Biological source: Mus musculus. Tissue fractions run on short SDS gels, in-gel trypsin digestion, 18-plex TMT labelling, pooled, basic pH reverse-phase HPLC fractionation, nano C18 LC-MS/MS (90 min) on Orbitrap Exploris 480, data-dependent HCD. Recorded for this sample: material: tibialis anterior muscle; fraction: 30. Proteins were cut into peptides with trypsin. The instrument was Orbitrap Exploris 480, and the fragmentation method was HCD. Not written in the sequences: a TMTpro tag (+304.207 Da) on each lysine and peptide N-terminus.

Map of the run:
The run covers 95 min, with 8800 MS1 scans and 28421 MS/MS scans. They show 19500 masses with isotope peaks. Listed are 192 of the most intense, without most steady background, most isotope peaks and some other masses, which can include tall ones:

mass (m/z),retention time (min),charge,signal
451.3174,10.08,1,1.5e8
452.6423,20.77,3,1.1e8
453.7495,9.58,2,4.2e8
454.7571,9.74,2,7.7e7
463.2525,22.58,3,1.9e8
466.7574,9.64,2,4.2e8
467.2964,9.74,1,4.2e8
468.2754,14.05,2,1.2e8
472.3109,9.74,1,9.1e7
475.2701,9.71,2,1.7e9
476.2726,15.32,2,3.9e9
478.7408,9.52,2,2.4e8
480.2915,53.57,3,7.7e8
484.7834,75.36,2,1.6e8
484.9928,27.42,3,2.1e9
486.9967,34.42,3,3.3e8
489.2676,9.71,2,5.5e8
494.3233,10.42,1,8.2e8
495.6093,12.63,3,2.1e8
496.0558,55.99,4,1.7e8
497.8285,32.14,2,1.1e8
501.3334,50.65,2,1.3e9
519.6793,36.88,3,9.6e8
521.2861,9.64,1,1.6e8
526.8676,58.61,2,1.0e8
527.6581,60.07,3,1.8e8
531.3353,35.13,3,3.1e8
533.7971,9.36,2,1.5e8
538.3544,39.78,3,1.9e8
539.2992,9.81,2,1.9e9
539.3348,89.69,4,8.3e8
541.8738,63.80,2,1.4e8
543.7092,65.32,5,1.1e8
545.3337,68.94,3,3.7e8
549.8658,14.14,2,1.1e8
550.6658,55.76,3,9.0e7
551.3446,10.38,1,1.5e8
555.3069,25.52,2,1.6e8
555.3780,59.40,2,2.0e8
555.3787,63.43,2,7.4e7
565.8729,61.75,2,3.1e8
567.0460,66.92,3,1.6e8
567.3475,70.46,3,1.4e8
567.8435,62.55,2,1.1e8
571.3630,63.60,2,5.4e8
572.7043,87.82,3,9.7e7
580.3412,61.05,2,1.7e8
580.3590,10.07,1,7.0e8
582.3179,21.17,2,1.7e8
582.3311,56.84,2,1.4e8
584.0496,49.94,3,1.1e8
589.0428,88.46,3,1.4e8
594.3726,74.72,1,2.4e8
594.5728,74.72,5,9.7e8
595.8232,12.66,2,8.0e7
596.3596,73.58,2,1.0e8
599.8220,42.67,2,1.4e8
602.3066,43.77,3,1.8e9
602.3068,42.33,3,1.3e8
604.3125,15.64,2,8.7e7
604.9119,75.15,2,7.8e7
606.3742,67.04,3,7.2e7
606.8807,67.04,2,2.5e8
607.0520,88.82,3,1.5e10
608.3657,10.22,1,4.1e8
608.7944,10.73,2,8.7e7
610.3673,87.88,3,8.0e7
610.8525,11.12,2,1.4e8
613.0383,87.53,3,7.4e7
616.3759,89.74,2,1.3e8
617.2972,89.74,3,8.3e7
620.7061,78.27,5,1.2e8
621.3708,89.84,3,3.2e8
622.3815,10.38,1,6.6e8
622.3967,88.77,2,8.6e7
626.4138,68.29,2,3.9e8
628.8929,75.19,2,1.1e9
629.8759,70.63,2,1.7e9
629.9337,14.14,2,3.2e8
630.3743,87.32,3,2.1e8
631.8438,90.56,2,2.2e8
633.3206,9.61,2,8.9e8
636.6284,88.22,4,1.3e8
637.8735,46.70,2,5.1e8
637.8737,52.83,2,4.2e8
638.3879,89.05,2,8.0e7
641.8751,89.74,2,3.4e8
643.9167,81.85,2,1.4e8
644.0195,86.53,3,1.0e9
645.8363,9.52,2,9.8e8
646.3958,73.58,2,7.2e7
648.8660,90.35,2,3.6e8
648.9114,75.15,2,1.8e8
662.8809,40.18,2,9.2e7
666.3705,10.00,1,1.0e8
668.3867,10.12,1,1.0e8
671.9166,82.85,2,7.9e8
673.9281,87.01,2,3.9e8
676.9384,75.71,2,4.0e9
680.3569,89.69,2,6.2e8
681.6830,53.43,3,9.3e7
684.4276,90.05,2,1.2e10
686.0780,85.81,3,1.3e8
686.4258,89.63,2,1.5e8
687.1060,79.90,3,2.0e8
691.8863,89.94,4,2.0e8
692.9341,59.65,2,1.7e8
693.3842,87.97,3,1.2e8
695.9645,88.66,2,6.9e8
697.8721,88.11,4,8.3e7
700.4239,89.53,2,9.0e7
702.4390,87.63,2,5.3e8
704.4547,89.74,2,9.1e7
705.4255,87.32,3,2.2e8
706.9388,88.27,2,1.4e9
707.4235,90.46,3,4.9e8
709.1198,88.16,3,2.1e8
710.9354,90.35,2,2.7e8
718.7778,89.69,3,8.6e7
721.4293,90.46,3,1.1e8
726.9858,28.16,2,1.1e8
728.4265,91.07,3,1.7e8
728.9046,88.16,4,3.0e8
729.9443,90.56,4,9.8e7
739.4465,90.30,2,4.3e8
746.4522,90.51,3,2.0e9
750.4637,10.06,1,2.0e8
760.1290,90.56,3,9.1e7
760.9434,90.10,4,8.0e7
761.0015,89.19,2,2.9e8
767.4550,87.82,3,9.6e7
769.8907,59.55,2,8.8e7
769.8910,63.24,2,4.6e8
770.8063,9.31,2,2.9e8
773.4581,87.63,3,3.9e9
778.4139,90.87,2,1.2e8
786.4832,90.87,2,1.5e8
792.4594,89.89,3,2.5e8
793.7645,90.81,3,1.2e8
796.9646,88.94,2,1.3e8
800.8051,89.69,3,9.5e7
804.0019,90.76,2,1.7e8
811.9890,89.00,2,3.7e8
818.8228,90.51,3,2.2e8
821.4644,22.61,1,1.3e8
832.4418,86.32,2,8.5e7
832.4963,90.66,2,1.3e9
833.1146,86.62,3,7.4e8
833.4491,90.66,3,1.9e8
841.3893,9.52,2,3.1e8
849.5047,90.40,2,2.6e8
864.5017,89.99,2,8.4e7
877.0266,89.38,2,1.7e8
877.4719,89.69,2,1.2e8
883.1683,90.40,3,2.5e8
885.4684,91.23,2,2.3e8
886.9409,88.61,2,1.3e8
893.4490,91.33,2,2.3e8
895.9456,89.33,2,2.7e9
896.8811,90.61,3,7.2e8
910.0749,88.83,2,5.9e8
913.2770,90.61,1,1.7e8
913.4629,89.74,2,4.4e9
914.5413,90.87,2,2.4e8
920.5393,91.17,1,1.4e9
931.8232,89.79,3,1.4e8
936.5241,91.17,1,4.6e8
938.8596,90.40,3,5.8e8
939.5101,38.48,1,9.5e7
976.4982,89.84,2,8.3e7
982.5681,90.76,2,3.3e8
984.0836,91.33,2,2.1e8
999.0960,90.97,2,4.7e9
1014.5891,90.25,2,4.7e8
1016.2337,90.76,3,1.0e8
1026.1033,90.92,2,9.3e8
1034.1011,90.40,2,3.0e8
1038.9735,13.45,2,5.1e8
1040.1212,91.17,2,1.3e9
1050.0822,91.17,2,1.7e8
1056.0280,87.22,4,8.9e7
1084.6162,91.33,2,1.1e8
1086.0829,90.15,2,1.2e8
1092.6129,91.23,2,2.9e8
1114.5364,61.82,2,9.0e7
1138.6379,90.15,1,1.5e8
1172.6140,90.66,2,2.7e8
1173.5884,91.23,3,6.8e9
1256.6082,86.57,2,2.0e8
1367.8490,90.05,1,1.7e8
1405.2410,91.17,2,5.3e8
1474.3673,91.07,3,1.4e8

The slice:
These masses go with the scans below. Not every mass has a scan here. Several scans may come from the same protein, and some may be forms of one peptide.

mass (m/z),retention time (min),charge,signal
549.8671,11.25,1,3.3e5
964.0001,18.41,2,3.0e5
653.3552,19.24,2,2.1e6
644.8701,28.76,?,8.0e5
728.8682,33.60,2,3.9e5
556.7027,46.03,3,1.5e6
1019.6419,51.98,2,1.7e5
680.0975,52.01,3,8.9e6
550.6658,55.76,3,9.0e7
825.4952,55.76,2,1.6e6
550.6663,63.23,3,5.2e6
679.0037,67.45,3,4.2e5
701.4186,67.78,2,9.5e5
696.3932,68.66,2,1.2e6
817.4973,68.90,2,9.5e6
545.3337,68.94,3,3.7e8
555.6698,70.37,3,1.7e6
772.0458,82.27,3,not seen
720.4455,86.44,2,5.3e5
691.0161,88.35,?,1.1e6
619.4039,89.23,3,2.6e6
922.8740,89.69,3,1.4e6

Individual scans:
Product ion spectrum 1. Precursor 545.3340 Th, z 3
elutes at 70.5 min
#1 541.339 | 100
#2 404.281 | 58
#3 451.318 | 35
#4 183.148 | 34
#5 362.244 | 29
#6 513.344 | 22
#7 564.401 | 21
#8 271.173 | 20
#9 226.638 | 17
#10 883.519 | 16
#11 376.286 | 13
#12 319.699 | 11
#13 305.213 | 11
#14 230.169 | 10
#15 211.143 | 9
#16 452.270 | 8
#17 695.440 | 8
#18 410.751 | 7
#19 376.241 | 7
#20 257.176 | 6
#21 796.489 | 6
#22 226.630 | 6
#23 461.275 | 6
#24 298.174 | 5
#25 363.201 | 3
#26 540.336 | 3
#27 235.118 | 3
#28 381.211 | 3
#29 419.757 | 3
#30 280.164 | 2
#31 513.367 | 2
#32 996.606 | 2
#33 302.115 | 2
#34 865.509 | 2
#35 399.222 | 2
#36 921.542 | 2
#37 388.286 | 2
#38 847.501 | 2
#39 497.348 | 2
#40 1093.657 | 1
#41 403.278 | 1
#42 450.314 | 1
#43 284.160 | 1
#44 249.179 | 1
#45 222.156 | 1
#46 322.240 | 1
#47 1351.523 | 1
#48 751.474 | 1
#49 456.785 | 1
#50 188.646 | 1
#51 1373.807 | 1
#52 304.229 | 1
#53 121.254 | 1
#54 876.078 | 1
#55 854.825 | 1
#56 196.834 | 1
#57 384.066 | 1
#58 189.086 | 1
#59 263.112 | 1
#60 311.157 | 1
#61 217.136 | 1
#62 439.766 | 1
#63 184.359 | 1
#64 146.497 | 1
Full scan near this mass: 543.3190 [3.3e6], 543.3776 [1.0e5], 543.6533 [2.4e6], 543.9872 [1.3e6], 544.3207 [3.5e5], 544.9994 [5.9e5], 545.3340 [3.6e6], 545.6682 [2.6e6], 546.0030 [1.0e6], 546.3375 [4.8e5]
Candidates, best first:
1. VHPISTMIK (confidence 0.99)
Protein: L-lactate dehydrogenase A chain (Ldha, P06151)
Ions assigned: 183.15 int. PI-CO, 189.09 int. ST, 211.14 int. PI, 235.12 int. HP, 271.17 b2^2+, 280.16 int. PIS-H2O, 298.17 int. PIS, 305.21 intact tag, 319.70 b3^2+, 376.24 b4^2+, 376.29 a1, 399.22 int. PIST, 404.28 b1, 410.75 b5-H2O^2+, 419.76 b5^2+, 451.32 y1, 461.28 b6-H2O^2+, 513.34 a2, 541.34 b2, 564.40 y2, 695.44 y3, 751.47 b4, 796.49 y4, 865.51 y5-H2O, 883.52 y5, 921.54 b6-H2O, 996.61 y6, 1093.66 y7

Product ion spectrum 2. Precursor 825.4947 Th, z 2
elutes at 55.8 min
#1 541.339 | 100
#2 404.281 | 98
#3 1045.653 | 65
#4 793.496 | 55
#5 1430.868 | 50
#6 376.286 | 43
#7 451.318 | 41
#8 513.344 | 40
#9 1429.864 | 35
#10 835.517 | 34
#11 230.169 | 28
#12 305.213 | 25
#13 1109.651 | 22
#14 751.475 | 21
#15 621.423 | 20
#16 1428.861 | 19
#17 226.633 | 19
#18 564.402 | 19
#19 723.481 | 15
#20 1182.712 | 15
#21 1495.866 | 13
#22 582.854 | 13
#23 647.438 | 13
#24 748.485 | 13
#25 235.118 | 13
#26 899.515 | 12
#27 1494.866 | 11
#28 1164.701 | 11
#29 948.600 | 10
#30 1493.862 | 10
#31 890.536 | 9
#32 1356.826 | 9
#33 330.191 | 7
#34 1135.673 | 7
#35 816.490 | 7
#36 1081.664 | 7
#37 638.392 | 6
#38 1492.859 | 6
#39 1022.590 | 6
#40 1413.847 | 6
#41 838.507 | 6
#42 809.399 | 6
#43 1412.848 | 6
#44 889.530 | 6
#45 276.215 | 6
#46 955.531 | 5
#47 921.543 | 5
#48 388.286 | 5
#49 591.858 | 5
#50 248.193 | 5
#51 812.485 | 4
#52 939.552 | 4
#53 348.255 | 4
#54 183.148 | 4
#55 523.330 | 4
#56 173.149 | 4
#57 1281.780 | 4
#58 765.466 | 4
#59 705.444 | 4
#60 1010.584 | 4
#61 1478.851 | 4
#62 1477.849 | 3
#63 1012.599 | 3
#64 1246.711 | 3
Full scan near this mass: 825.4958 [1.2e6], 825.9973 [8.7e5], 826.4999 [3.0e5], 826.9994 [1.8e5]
Against scan 1, the neutral mass is about 15.99 Da heavier. Shared peaks include scan 1's b1, b2, b4, y1 and y2. Shifted by that mass: that scan's y4 to 812.49, y5 to 899.52, y6 to 1012.60, y7 to 1109.65.
Candidates, best first:
1. VHPISTM[+15.9949]IK (confidence 0.99)
Protein: L-lactate dehydrogenase A chain (Ldha, P06151)
Ions assigned: 235.12 int. HP, 305.21 intact tag, 376.29 a1, 404.28 b1, 451.32 y1, 513.34 a2, 523.33 b2-H2O, 541.34 b2, 564.40 y2, 638.39 b3, 647.44 y3-CH4SO, 723.48 a4, 748.49 y4-CH4SO, 751.48 b4, 793.50 precursor-CH4SO^2+, 812.49 y4, 816.49 precursor-H2O^2+, 835.52 y5-CH4SO, 838.51 b5, 899.52 y5, 921.54 b6-H2O, 939.55 b6, 948.60 y6-CH4SO, 1012.60 y6, 1022.59 b7-CH4SO, 1045.65 y7-CH4SO, 1109.65 y7, 1135.67 b8-CH4SO, 1182.71 y8-CH4SO, 1246.71 y8

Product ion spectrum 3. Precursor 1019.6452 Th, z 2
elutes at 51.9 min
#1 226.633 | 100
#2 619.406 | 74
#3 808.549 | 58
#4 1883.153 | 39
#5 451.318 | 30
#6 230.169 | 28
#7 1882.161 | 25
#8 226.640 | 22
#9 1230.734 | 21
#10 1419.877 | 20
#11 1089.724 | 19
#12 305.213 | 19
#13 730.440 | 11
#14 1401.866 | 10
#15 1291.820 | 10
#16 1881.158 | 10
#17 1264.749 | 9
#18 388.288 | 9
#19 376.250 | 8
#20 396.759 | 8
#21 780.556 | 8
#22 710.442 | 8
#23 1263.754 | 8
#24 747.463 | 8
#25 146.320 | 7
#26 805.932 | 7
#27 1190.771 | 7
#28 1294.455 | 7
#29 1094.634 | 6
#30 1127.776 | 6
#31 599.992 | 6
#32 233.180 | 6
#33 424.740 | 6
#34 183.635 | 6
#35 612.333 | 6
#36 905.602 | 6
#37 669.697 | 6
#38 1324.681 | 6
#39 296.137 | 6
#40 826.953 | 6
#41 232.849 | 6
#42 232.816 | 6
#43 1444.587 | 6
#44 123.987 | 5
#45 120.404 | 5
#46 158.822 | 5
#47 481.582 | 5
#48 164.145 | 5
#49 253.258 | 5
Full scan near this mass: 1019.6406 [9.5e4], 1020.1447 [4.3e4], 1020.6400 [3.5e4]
Candidates, best first:
1. AKPLATTQPAK (confidence 0.99)
Protein: Microtubule-associated protein (Map4, A0A0G2JFH2)
Ions assigned: 305.21 intact tag, 376.25 b1, 451.32 y1, 612.33 int. PLATTQ, 619.41 y3, 710.44 b8^2+, 730.44 y4-NH3, 747.46 y4, 780.56 a2, 808.55 b2, 905.60 b3, 1089.72 b5, 1190.77 b6, 1230.73 y9, 1291.82 b7, 1401.87 b8-H2O, 1419.88 b8

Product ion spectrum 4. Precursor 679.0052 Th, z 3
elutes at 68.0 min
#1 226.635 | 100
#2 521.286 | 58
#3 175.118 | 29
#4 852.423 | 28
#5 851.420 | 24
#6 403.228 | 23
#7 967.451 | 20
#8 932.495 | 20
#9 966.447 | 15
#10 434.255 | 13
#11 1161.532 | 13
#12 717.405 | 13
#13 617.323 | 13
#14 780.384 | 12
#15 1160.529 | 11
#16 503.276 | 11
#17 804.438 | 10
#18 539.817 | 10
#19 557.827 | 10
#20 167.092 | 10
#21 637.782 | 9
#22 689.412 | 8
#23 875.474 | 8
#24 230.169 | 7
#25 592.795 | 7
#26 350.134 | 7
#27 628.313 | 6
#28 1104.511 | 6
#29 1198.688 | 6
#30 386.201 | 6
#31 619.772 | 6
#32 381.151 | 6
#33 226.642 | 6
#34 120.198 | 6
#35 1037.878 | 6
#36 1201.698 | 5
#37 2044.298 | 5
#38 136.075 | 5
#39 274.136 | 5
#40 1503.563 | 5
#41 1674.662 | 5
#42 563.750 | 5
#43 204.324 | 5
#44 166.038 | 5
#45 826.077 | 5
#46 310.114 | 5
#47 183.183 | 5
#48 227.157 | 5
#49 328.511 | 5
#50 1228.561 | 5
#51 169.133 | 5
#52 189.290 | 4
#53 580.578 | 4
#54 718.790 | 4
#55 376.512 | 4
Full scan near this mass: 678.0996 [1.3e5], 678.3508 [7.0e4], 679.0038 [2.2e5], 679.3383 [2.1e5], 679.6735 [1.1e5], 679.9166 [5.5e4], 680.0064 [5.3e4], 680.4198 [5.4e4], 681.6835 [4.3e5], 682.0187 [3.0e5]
Candidates, best first:
1. ESPVSAGHDAYVDLDR (confidence 0.99)
Protein: Protein Hook homolog 3 (Hook3, Q8BUK6)
Ions assigned: 136.08 Imm-Y, 175.12 y1, 310.11 int. GHD, 350.13 int. DAY, 381.15 int. AGHD, 386.20 y3-NH3, 403.23 y3, 434.26 b1, 503.28 b2-H2O, 521.29 b2, 592.80 b9^2+, 617.32 y5, 628.31 b10^2+, 689.41 a4, 717.41 b4, 780.38 y6, 804.44 b5, 851.42 y7, 875.47 b6, 932.50 b7, 966.45 y8, 1160.53 y10, 1161.53 y10 iso1

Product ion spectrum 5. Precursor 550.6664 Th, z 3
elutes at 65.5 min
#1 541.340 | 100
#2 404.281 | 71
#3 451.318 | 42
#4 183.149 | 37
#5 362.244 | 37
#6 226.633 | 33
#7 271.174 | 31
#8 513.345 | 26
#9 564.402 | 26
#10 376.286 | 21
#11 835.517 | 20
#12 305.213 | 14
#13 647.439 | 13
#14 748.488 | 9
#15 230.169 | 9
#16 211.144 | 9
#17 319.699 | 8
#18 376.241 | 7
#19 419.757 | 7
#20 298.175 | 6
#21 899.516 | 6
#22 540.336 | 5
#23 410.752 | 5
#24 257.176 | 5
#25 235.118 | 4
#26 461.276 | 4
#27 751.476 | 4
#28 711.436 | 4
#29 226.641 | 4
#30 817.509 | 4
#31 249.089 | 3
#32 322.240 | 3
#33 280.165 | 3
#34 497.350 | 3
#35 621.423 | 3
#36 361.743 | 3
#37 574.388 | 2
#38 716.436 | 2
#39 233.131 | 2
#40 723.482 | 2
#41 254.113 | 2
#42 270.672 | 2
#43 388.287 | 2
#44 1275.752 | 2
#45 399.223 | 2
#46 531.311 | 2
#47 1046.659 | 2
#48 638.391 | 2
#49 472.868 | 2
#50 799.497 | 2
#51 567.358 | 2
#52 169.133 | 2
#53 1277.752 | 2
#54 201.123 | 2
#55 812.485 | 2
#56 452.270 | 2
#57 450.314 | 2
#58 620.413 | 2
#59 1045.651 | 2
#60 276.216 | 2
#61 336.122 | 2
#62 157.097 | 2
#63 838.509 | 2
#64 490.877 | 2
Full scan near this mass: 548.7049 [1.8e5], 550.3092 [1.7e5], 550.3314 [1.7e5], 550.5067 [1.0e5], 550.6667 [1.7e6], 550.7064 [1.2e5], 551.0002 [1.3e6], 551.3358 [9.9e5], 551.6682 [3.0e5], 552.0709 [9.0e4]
Same neutral mass as scan 2, at another charge, but 10 min later. Shared peaks include scan 2's b2, b3, b4, b5, y1, y2, y4 and y5.
Candidates, best first:
1. VHPISTM[+15.9949]IK (confidence 0.99)
Protein: L-lactate dehydrogenase A chain (Ldha, P06151)
Ions assigned: 183.15 int. PI-CO, 201.12 int. IS, 211.14 int. PI, 235.12 int. HP, 249.09 int. TM[+15.9949], 271.17 b2^2+, 280.17 int. PIS-H2O, 298.18 int. PIS, 305.21 intact tag, 319.70 b3^2+, 336.12 int. STM[+15.9949], 376.24 b4^2+, 376.29 a1, 399.22 int. PIST, 404.28 b1, 410.75 b5-H2O^2+, 419.76 b5^2+, 451.32 y1, 461.28 b6-H2O^2+, 513.35 a2, 541.34 b2, 564.40 y2, 638.39 b3, 647.44 y3-CH4SO, 711.44 y3, 723.48 a4, 748.49 y4-CH4SO, 751.48 b4, 812.49 y4, 835.52 y5-CH4SO, 838.51 b5, 899.52 y5, 1045.65 y7-CH4SO, 1046.66 y7-CH4SO iso1

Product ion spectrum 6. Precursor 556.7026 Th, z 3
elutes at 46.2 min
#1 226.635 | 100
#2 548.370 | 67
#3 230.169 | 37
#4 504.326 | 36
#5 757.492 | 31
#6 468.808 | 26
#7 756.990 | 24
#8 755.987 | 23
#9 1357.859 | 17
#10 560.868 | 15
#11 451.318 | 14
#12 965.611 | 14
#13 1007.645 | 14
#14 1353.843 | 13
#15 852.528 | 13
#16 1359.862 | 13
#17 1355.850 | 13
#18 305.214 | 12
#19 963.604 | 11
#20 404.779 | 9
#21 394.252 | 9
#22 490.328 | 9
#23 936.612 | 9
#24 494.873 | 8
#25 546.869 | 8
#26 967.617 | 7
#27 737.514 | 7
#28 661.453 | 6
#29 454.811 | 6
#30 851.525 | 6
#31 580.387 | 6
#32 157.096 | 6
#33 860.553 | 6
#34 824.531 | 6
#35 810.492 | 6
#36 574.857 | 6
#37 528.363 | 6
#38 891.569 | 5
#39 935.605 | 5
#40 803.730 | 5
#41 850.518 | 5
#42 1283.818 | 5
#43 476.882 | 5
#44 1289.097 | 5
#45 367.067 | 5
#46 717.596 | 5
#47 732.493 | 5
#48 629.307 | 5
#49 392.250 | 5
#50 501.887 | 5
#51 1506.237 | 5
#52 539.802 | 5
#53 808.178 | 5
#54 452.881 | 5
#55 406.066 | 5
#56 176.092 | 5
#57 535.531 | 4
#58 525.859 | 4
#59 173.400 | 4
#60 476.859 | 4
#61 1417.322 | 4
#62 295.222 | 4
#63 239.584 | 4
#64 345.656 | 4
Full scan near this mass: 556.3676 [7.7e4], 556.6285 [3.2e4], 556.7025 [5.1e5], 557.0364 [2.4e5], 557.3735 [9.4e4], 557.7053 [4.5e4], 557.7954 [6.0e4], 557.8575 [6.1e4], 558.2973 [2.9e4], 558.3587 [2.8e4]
Candidates, best first:
1. KAQALPK (confidence 0.99)
Protein: Adenosine kinase (Adk, P55264)
Ions assigned: 305.21 intact tag, 404.78 b2^2+, 451.32 y1, 468.81 b3^2+, 504.33 b4^2+, 548.37 y2, 560.87 b5^2+, 661.45 y3, 732.49 y4, 737.51 b1, 860.55 y5, 936.61 b3, 1007.65 b4

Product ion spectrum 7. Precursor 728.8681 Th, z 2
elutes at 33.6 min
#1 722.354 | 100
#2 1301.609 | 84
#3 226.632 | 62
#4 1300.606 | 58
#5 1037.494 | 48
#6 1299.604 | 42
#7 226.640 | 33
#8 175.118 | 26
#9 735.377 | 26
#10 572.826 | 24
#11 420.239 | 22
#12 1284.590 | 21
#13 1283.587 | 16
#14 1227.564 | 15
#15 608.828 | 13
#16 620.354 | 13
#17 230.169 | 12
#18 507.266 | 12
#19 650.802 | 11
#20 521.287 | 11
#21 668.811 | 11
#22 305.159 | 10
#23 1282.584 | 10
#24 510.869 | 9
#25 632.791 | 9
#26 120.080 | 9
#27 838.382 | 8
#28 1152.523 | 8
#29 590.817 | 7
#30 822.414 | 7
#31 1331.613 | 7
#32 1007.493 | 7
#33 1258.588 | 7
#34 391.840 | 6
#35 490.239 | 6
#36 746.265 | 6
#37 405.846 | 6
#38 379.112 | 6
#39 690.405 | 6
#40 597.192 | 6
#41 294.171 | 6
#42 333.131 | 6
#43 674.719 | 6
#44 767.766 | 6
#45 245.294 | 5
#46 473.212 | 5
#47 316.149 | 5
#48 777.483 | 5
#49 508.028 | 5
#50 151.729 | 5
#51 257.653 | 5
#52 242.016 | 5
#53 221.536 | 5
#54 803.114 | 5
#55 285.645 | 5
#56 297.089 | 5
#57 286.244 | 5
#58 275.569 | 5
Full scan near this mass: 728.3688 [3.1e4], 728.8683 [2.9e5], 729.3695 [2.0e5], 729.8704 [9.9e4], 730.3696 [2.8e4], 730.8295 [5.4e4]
Candidates, best first:
1. DTVDSQGQFR (confidence 0.99)
Protein: Dynein axonemal assembly factor 5 (Dnaaf5, B9EJR8)
Ions assigned: 120.08 Imm-F, 175.12 y1, 305.16 y2-NH3, 316.15 int. TVD, 420.24 b1, 490.24 y4-NH3, 507.27 y4, 521.29 b2, 620.35 b3, 722.35 y6, 735.38 b4, 822.41 b5, 1007.49 b7, 1037.49 y9

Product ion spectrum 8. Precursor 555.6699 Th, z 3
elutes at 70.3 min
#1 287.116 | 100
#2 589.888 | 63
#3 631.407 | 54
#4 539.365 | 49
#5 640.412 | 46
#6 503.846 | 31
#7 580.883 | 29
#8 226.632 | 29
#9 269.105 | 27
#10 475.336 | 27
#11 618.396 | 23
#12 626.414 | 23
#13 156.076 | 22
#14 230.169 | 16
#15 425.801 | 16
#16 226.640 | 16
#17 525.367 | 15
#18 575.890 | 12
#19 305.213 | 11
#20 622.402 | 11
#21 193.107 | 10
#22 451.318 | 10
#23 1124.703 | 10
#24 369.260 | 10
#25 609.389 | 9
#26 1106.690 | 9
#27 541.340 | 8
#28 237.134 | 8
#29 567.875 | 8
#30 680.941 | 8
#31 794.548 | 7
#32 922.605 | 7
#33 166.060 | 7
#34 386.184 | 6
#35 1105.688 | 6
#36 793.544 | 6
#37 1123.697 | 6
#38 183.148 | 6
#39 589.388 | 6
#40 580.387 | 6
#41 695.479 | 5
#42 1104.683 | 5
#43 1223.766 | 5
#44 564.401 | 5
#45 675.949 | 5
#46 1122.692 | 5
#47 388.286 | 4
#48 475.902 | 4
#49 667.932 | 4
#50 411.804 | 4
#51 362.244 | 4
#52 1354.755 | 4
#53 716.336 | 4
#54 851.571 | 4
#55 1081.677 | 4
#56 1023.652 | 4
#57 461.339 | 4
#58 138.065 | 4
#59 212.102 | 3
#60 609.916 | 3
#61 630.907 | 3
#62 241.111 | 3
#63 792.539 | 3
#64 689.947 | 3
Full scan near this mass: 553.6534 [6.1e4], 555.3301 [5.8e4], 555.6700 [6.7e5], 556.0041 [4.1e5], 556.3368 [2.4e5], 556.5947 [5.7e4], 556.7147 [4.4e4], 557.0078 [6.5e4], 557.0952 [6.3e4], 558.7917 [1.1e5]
Candidates, best first:
1. KLVGATTVHM (confidence 0.99)
Protein: D-glutamate cyclase, mitochondrial (Dglucy, Q8BH86)
Ions assigned: 237.13 int. VH, 269.11 y2-H2O, 287.12 y2, 305.21 intact tag, 369.26 b1^2+, 386.18 y3, 425.80 b2^2+, 475.34 b3^2+, 503.85 b4^2+, 539.37 b5^2+, 580.88 b6-H2O^2+, 589.89 b6^2+, 631.41 b7-H2O^2+, 640.41 b7^2+, 680.94 b8-H2O^2+, 689.95 b8^2+, 716.34 y7

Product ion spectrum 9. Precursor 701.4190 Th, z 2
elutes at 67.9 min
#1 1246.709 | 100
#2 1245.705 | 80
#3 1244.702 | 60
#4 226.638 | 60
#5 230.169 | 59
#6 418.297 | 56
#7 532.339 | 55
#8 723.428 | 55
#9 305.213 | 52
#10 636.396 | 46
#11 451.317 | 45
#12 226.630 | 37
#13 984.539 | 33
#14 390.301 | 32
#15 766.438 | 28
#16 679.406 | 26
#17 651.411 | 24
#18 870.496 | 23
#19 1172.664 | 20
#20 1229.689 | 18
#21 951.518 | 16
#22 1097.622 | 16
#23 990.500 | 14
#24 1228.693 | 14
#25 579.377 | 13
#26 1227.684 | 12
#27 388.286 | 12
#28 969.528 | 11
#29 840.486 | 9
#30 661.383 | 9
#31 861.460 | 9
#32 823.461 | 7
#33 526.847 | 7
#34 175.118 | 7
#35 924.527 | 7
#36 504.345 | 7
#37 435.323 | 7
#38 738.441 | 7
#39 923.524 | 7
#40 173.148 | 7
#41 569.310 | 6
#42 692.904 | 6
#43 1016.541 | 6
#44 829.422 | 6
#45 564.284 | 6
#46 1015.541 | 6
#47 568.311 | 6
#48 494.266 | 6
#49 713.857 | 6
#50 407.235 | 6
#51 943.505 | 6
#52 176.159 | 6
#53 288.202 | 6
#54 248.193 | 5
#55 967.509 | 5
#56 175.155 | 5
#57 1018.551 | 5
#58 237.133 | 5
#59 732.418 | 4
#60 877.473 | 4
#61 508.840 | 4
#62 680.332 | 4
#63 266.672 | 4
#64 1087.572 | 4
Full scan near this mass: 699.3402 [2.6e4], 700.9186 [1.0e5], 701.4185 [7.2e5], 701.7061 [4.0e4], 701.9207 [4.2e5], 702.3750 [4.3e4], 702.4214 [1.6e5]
Candidates, best first:
1. LNFSGQK (confidence 0.99)
Protein: WD repeat domain phosphoinositide-interacting protein 1 (Wipi1, Q8R3E3)
Ions assigned: 305.21 intact tag, 390.30 a1, 418.30 b1, 451.32 y1, 504.35 a2, 532.34 b2, 579.38 y2, 636.40 y3, 651.41 a3, 679.41 b3, 692.90 precursor-NH3^2+, 723.43 y4, 738.44 a4, 766.44 b4, 823.46 b5, 870.50 y5, 923.52 a6, 924.53 a6 iso1, 951.52 b6, 967.51 y6-NH3, 984.54 y6

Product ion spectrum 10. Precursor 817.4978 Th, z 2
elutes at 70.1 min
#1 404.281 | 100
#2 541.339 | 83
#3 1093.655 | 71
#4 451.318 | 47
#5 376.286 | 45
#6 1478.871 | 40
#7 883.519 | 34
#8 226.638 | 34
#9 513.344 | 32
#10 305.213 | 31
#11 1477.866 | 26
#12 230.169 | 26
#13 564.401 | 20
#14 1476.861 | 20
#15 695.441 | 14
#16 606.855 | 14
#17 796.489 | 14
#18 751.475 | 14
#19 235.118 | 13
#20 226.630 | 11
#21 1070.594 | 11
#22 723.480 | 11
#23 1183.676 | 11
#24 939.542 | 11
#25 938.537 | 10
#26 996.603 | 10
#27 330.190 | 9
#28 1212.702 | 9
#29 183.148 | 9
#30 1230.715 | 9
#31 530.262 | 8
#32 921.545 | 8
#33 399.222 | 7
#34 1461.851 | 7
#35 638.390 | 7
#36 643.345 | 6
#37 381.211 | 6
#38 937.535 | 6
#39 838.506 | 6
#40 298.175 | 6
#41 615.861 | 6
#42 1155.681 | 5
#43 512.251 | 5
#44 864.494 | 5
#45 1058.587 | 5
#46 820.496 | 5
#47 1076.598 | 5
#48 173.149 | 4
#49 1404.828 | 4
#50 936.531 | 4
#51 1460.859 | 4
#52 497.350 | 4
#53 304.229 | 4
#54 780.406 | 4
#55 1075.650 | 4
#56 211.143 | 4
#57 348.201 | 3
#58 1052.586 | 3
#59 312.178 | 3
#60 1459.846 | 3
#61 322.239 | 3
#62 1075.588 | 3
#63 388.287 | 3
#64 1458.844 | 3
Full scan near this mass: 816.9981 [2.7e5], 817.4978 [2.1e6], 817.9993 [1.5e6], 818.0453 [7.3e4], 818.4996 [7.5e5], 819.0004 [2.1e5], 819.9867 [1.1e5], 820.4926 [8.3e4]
Same neutral mass as scan 1, in a different charge state and at about the same time. Shared peaks include that scan's b4, y1, y2, y3, y4, y5, y6 and y7.
Candidates, best first:
1. VHPISTMIK (confidence 0.99)
Protein: L-lactate dehydrogenase A chain (Ldha, P06151)
Ions assigned: 183.15 int. PI-CO, 211.14 int. PI, 235.12 int. HP, 298.18 int. PIS, 305.21 intact tag, 348.20 int. HPI, 376.29 a1, 399.22 int. PIST, 404.28 b1, 451.32 y1, 513.34 a2, 530.26 int. PISTM, 541.34 b2, 564.40 y2, 606.86 y8-H2O^2+, 615.86 y8^2+, 638.39 b3, 643.35 int. PISTMI, 695.44 y3, 723.48 a4, 751.48 b4, 796.49 y4, 820.50 b5-H2O, 838.51 b5, 883.52 y5, 921.55 b6-H2O, 996.60 y6, 1052.59 b7-H2O, 1070.59 b7, 1075.65 y7-H2O, 1093.66 y7, 1155.68 a8, 1183.68 b8, 1212.70 y8-H2O, 1230.72 y8

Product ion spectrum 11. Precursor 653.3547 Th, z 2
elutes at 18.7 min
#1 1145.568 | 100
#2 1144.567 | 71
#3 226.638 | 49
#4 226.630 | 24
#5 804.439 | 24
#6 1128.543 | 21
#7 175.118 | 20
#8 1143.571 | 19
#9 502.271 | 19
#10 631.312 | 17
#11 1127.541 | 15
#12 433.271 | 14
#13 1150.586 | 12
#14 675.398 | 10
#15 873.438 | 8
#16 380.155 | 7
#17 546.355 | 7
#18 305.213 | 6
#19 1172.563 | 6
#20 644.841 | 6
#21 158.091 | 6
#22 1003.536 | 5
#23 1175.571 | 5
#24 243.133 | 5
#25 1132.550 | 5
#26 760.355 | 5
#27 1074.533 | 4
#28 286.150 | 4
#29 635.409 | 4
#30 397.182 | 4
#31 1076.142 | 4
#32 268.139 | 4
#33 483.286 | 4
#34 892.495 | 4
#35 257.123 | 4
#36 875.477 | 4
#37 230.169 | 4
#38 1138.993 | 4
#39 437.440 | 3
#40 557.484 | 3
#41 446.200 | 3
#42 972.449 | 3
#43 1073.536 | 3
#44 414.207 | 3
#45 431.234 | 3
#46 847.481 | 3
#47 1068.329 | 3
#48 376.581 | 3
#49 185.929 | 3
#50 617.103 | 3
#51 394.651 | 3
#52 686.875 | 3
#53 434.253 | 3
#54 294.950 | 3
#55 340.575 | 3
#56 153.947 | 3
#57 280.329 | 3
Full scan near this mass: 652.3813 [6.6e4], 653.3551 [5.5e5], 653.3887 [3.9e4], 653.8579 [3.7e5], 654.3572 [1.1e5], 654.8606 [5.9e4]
Candidates, best first:
1. QLEEAQQR (confidence 0.99)
Protein: Myosin XVIIIb (Myo18b, E9PV66)
Ions assigned: 158.09 y1-NH3, 175.12 y1, 286.15 y2-NH3, 305.21 intact tag, 414.21 y3-NH3, 431.23 y3, 433.27 b1, 502.27 y4, 546.36 b2, 631.31 y5, 644.84 precursor-NH3^2+, 675.40 b3, 760.36 y6, 804.44 b4, 847.48 a5, 873.44 y7, 875.48 b5, 1003.54 b6

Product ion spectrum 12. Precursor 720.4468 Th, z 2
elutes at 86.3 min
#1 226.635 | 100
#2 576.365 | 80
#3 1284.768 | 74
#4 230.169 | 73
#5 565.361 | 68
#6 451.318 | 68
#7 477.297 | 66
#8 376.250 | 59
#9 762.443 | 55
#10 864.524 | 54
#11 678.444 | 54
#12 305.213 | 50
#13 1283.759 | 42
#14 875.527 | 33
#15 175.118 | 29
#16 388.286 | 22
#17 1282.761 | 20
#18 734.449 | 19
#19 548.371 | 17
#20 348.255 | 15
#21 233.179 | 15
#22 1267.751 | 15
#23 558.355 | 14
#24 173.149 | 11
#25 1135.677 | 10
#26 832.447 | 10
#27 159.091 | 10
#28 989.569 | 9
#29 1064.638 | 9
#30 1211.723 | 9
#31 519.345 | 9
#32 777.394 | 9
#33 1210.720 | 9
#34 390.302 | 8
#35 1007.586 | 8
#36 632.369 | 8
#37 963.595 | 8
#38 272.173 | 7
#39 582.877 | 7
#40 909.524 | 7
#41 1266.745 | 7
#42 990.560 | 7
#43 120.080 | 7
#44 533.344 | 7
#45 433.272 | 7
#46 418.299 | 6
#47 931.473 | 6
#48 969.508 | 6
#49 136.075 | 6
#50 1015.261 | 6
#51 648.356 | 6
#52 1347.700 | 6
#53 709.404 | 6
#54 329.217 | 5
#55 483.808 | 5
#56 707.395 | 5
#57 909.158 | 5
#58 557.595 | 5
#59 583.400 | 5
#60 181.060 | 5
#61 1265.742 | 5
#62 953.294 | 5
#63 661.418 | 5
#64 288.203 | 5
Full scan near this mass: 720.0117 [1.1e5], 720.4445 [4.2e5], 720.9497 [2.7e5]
Candidates, best first:
1. ATVWINK (confidence 0.99)
Protein: N-acylneuraminate-9-phosphatase (Nanp, Q9CPT3)
Ions assigned: 159.09 Imm-W, 305.21 intact tag, 348.26 a1, 376.25 b1, 451.32 y1, 477.30 b2, 548.37 a3, 558.36 b3-H2O, 565.36 y2, 576.37 b3, 661.42 y3-NH3, 678.44 y3, 734.45 a4, 762.44 b4, 864.52 y4, 875.53 b5, 963.60 y5, 989.57 b6, 1064.64 y6

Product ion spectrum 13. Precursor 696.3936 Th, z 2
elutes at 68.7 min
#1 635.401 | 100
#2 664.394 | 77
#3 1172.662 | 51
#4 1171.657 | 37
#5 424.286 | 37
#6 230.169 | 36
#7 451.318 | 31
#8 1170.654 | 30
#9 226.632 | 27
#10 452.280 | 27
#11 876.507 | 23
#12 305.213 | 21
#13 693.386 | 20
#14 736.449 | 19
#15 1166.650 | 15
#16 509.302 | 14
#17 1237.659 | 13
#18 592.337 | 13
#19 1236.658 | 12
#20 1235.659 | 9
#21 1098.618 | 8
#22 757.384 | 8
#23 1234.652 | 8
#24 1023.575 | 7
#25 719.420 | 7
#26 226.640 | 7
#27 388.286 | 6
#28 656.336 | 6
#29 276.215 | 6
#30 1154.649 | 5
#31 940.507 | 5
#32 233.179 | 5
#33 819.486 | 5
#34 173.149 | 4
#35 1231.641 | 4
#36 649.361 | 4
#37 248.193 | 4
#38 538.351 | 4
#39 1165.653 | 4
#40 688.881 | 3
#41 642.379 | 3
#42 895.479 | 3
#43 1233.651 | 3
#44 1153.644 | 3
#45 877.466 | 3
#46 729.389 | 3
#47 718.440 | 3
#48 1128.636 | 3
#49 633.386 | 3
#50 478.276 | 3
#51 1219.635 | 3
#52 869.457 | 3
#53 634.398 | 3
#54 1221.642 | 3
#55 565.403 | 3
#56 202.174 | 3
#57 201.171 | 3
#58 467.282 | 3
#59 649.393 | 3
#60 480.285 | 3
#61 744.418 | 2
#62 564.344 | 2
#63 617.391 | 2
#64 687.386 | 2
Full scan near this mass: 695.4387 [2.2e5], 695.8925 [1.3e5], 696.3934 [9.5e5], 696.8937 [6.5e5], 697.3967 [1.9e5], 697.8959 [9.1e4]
Candidates, best first:
1. FGM[+15.9949]TPSK (confidence 0.99)
Protein: Transitional endoplasmic reticulum ATPase (Vcp, Q01853)
Ions assigned: 305.21 intact tag, 424.29 a1, 451.32 y1, 452.28 b1, 509.30 b2, 538.35 y2, 592.34 b3-CH4SO, 617.39 y3-H2O, 635.40 y3, 656.34 b3, 664.39 precursor-CH4SO^2+, 687.39 precursor-H2O^2+, 693.39 b4-CH4SO, 718.44 y4-H2O, 719.42 y4-NH3, 729.39 a4, 736.45 y4, 757.38 b4, 819.49 y5-CH4SO, 876.51 y6-CH4SO, 877.47 b6-CH4SO, 940.51 y6

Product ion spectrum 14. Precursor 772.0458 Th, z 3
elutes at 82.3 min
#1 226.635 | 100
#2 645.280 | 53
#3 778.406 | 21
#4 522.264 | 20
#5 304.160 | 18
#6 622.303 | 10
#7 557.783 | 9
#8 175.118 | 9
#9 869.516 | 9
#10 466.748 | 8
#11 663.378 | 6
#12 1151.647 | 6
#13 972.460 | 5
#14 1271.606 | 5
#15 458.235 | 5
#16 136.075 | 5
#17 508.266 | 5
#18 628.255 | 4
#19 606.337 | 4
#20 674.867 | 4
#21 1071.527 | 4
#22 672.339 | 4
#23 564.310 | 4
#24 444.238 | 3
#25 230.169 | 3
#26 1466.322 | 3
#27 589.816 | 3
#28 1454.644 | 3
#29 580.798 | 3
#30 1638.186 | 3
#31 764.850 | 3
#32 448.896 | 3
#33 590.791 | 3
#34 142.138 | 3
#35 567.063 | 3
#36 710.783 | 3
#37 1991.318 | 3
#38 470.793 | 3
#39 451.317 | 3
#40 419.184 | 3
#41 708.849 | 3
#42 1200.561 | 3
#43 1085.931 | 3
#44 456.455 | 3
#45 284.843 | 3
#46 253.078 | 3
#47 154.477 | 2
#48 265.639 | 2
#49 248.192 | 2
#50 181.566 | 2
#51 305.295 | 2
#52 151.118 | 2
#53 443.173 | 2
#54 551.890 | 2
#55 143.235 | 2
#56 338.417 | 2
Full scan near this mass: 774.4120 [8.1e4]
Candidates, best first:
1. MAGVDHQAEVIVDPEDER (confidence 0.99)
Protein: Bystin (Bysl, O54825)
Ions assigned: 175.12 y1, 304.16 y2, 419.18 y3, 458.24 b6^2+, 522.26 b7^2+, 557.78 b8^2+, 564.31 b3, 622.30 b9^2+, 628.26 y5-NH3, 645.28 y5, 663.38 b4, 778.41 b5, 972.46 y8, 1071.53 y9, 1200.56 y10, 1271.61 y11

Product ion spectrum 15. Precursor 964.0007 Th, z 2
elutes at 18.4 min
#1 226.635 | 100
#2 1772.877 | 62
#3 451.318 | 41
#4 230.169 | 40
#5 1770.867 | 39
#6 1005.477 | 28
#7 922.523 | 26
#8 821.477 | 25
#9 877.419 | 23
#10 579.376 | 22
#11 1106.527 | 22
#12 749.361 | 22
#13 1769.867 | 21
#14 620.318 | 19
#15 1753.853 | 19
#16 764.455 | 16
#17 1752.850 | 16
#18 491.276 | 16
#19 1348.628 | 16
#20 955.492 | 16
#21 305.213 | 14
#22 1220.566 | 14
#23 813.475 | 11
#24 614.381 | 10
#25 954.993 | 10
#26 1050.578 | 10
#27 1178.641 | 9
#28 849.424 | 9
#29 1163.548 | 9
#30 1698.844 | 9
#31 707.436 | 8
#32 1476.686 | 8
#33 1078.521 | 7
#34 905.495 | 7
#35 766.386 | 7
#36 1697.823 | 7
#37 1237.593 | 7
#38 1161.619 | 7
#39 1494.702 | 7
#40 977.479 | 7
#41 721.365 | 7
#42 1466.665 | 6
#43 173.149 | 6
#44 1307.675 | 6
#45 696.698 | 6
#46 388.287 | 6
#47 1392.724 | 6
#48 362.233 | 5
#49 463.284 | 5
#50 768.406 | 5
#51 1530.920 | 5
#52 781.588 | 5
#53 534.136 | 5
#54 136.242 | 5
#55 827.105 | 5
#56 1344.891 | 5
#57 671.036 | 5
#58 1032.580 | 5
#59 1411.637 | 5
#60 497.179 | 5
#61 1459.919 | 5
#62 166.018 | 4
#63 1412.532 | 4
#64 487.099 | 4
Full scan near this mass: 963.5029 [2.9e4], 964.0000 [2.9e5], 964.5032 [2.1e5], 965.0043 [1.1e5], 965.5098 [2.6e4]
Candidates, best first:
1. GEEEQQTGGQQK (confidence 0.99)
Protein: Haloacid dehalogenase-like hydrolase domain-containing 5 (Hdhd5, Q91WM2)
Ions assigned: 305.21 intact tag, 362.23 b1, 451.32 y1, 463.28 a2, 491.28 b2, 579.38 y2, 620.32 b3, 707.44 y3, 721.37 a4, 749.36 b4, 764.46 y4, 821.48 y5, 849.42 a5, 877.42 b5, 905.50 y6-NH3, 922.52 y6, 954.99 precursor-H2O^2+, 955.49 precursor-NH3^2+, 977.48 a6, 1005.48 b6, 1032.58 y7-H2O, 1050.58 y7, 1106.53 b7, 1161.62 y8-NH3, 1163.55 b8, 1178.64 y8, 1220.57 b9, 1307.68 y9, 1348.63 b10, 1476.69 b11

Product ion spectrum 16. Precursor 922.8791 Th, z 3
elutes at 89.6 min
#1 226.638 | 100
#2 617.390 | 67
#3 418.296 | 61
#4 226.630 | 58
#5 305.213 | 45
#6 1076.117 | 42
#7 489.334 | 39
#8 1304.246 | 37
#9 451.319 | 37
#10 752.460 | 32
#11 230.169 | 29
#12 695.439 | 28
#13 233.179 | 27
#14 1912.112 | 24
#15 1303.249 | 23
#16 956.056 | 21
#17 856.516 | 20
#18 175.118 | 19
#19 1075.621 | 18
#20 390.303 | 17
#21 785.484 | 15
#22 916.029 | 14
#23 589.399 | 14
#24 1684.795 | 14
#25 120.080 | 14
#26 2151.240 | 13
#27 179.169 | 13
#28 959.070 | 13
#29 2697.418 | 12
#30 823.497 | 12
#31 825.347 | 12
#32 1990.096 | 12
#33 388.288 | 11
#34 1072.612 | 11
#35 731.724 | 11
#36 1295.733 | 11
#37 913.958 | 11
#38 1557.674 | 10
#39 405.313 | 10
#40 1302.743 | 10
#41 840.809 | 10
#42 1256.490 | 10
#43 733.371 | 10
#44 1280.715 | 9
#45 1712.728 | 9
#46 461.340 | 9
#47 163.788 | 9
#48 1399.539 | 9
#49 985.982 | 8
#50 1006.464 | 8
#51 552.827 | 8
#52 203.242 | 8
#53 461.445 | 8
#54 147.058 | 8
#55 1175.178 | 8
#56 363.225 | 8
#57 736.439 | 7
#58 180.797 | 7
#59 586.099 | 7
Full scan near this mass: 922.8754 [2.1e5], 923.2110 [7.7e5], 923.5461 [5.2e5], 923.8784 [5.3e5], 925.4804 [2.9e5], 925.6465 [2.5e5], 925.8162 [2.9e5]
Candidates, best first:
1. IAQPAAPPARPASALNLAGPFK (confidence 0.90)
Protein: Synaptopodin-2 (Synpo2, Q91YE8)
Ions assigned: 120.08 Imm-F, 305.21 intact tag, 390.30 a1, 418.30 b1, 451.32 y1, 461.34 a2, 489.33 b2, 589.40 a3, 617.39 b3, 695.44 y3, 736.44 y12-H2O^2+, 752.46 y4, 785.48 b5, 823.50 y5, 856.52 b6, 916.03 b16^2+, 956.06 y16^2+, 1075.62 y19^2+, 1076.12 b20-H2O^2+, 1175.18 y21^2+, 2151.24 b20-H2O

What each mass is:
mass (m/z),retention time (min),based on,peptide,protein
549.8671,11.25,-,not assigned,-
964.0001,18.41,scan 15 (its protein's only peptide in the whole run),GEEEQQTGGQQK,Hdhd5 (rests on one peptide)
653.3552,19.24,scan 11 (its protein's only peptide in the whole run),QLEEAQQR,Myo18b (rests on one peptide)
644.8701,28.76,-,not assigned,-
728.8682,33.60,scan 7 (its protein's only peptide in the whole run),DTVDSQGQFR,Dnaaf5 (rests on one peptide)
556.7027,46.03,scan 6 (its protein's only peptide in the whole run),KAQALPK,Adk (rests on one peptide)
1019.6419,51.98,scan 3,AKPLATTQPAK,Map4
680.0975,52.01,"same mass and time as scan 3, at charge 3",AKPLATTQPAK,Map4
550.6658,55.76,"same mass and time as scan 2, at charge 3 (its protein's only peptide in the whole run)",VHPISTM[+15.9949]IK,Ldha (rests on one peptide)
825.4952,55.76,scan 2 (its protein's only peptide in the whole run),VHPISTM[+15.9949]IK,Ldha (rests on one peptide)
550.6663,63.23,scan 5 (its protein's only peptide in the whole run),VHPISTM[+15.9949]IK,Ldha (rests on one peptide)
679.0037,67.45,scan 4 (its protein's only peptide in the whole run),ESPVSAGHDAYVDLDR,Hook3 (rests on one peptide)
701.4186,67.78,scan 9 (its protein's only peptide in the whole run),LNFSGQK,Wipi1 (rests on one peptide)
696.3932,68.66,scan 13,FGM[+15.9949]TPSK,Vcp
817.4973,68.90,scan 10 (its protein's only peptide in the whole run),VHPISTMIK,Ldha (rests on one peptide)
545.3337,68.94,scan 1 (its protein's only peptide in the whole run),VHPISTMIK,Ldha (rests on one peptide)
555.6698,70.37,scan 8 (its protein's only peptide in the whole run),KLVGATTVHM,Dglucy (rests on one peptide)
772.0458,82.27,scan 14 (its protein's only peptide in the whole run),MAGVDHQAEVIVDPEDER,Bysl (rests on one peptide)
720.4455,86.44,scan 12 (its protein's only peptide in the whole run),ATVWINK,Nanp (rests on one peptide)
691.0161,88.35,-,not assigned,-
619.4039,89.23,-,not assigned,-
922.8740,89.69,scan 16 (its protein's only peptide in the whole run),IAQPAAPPARPASALNLAGPFK,Synpo2 (rests on one peptide)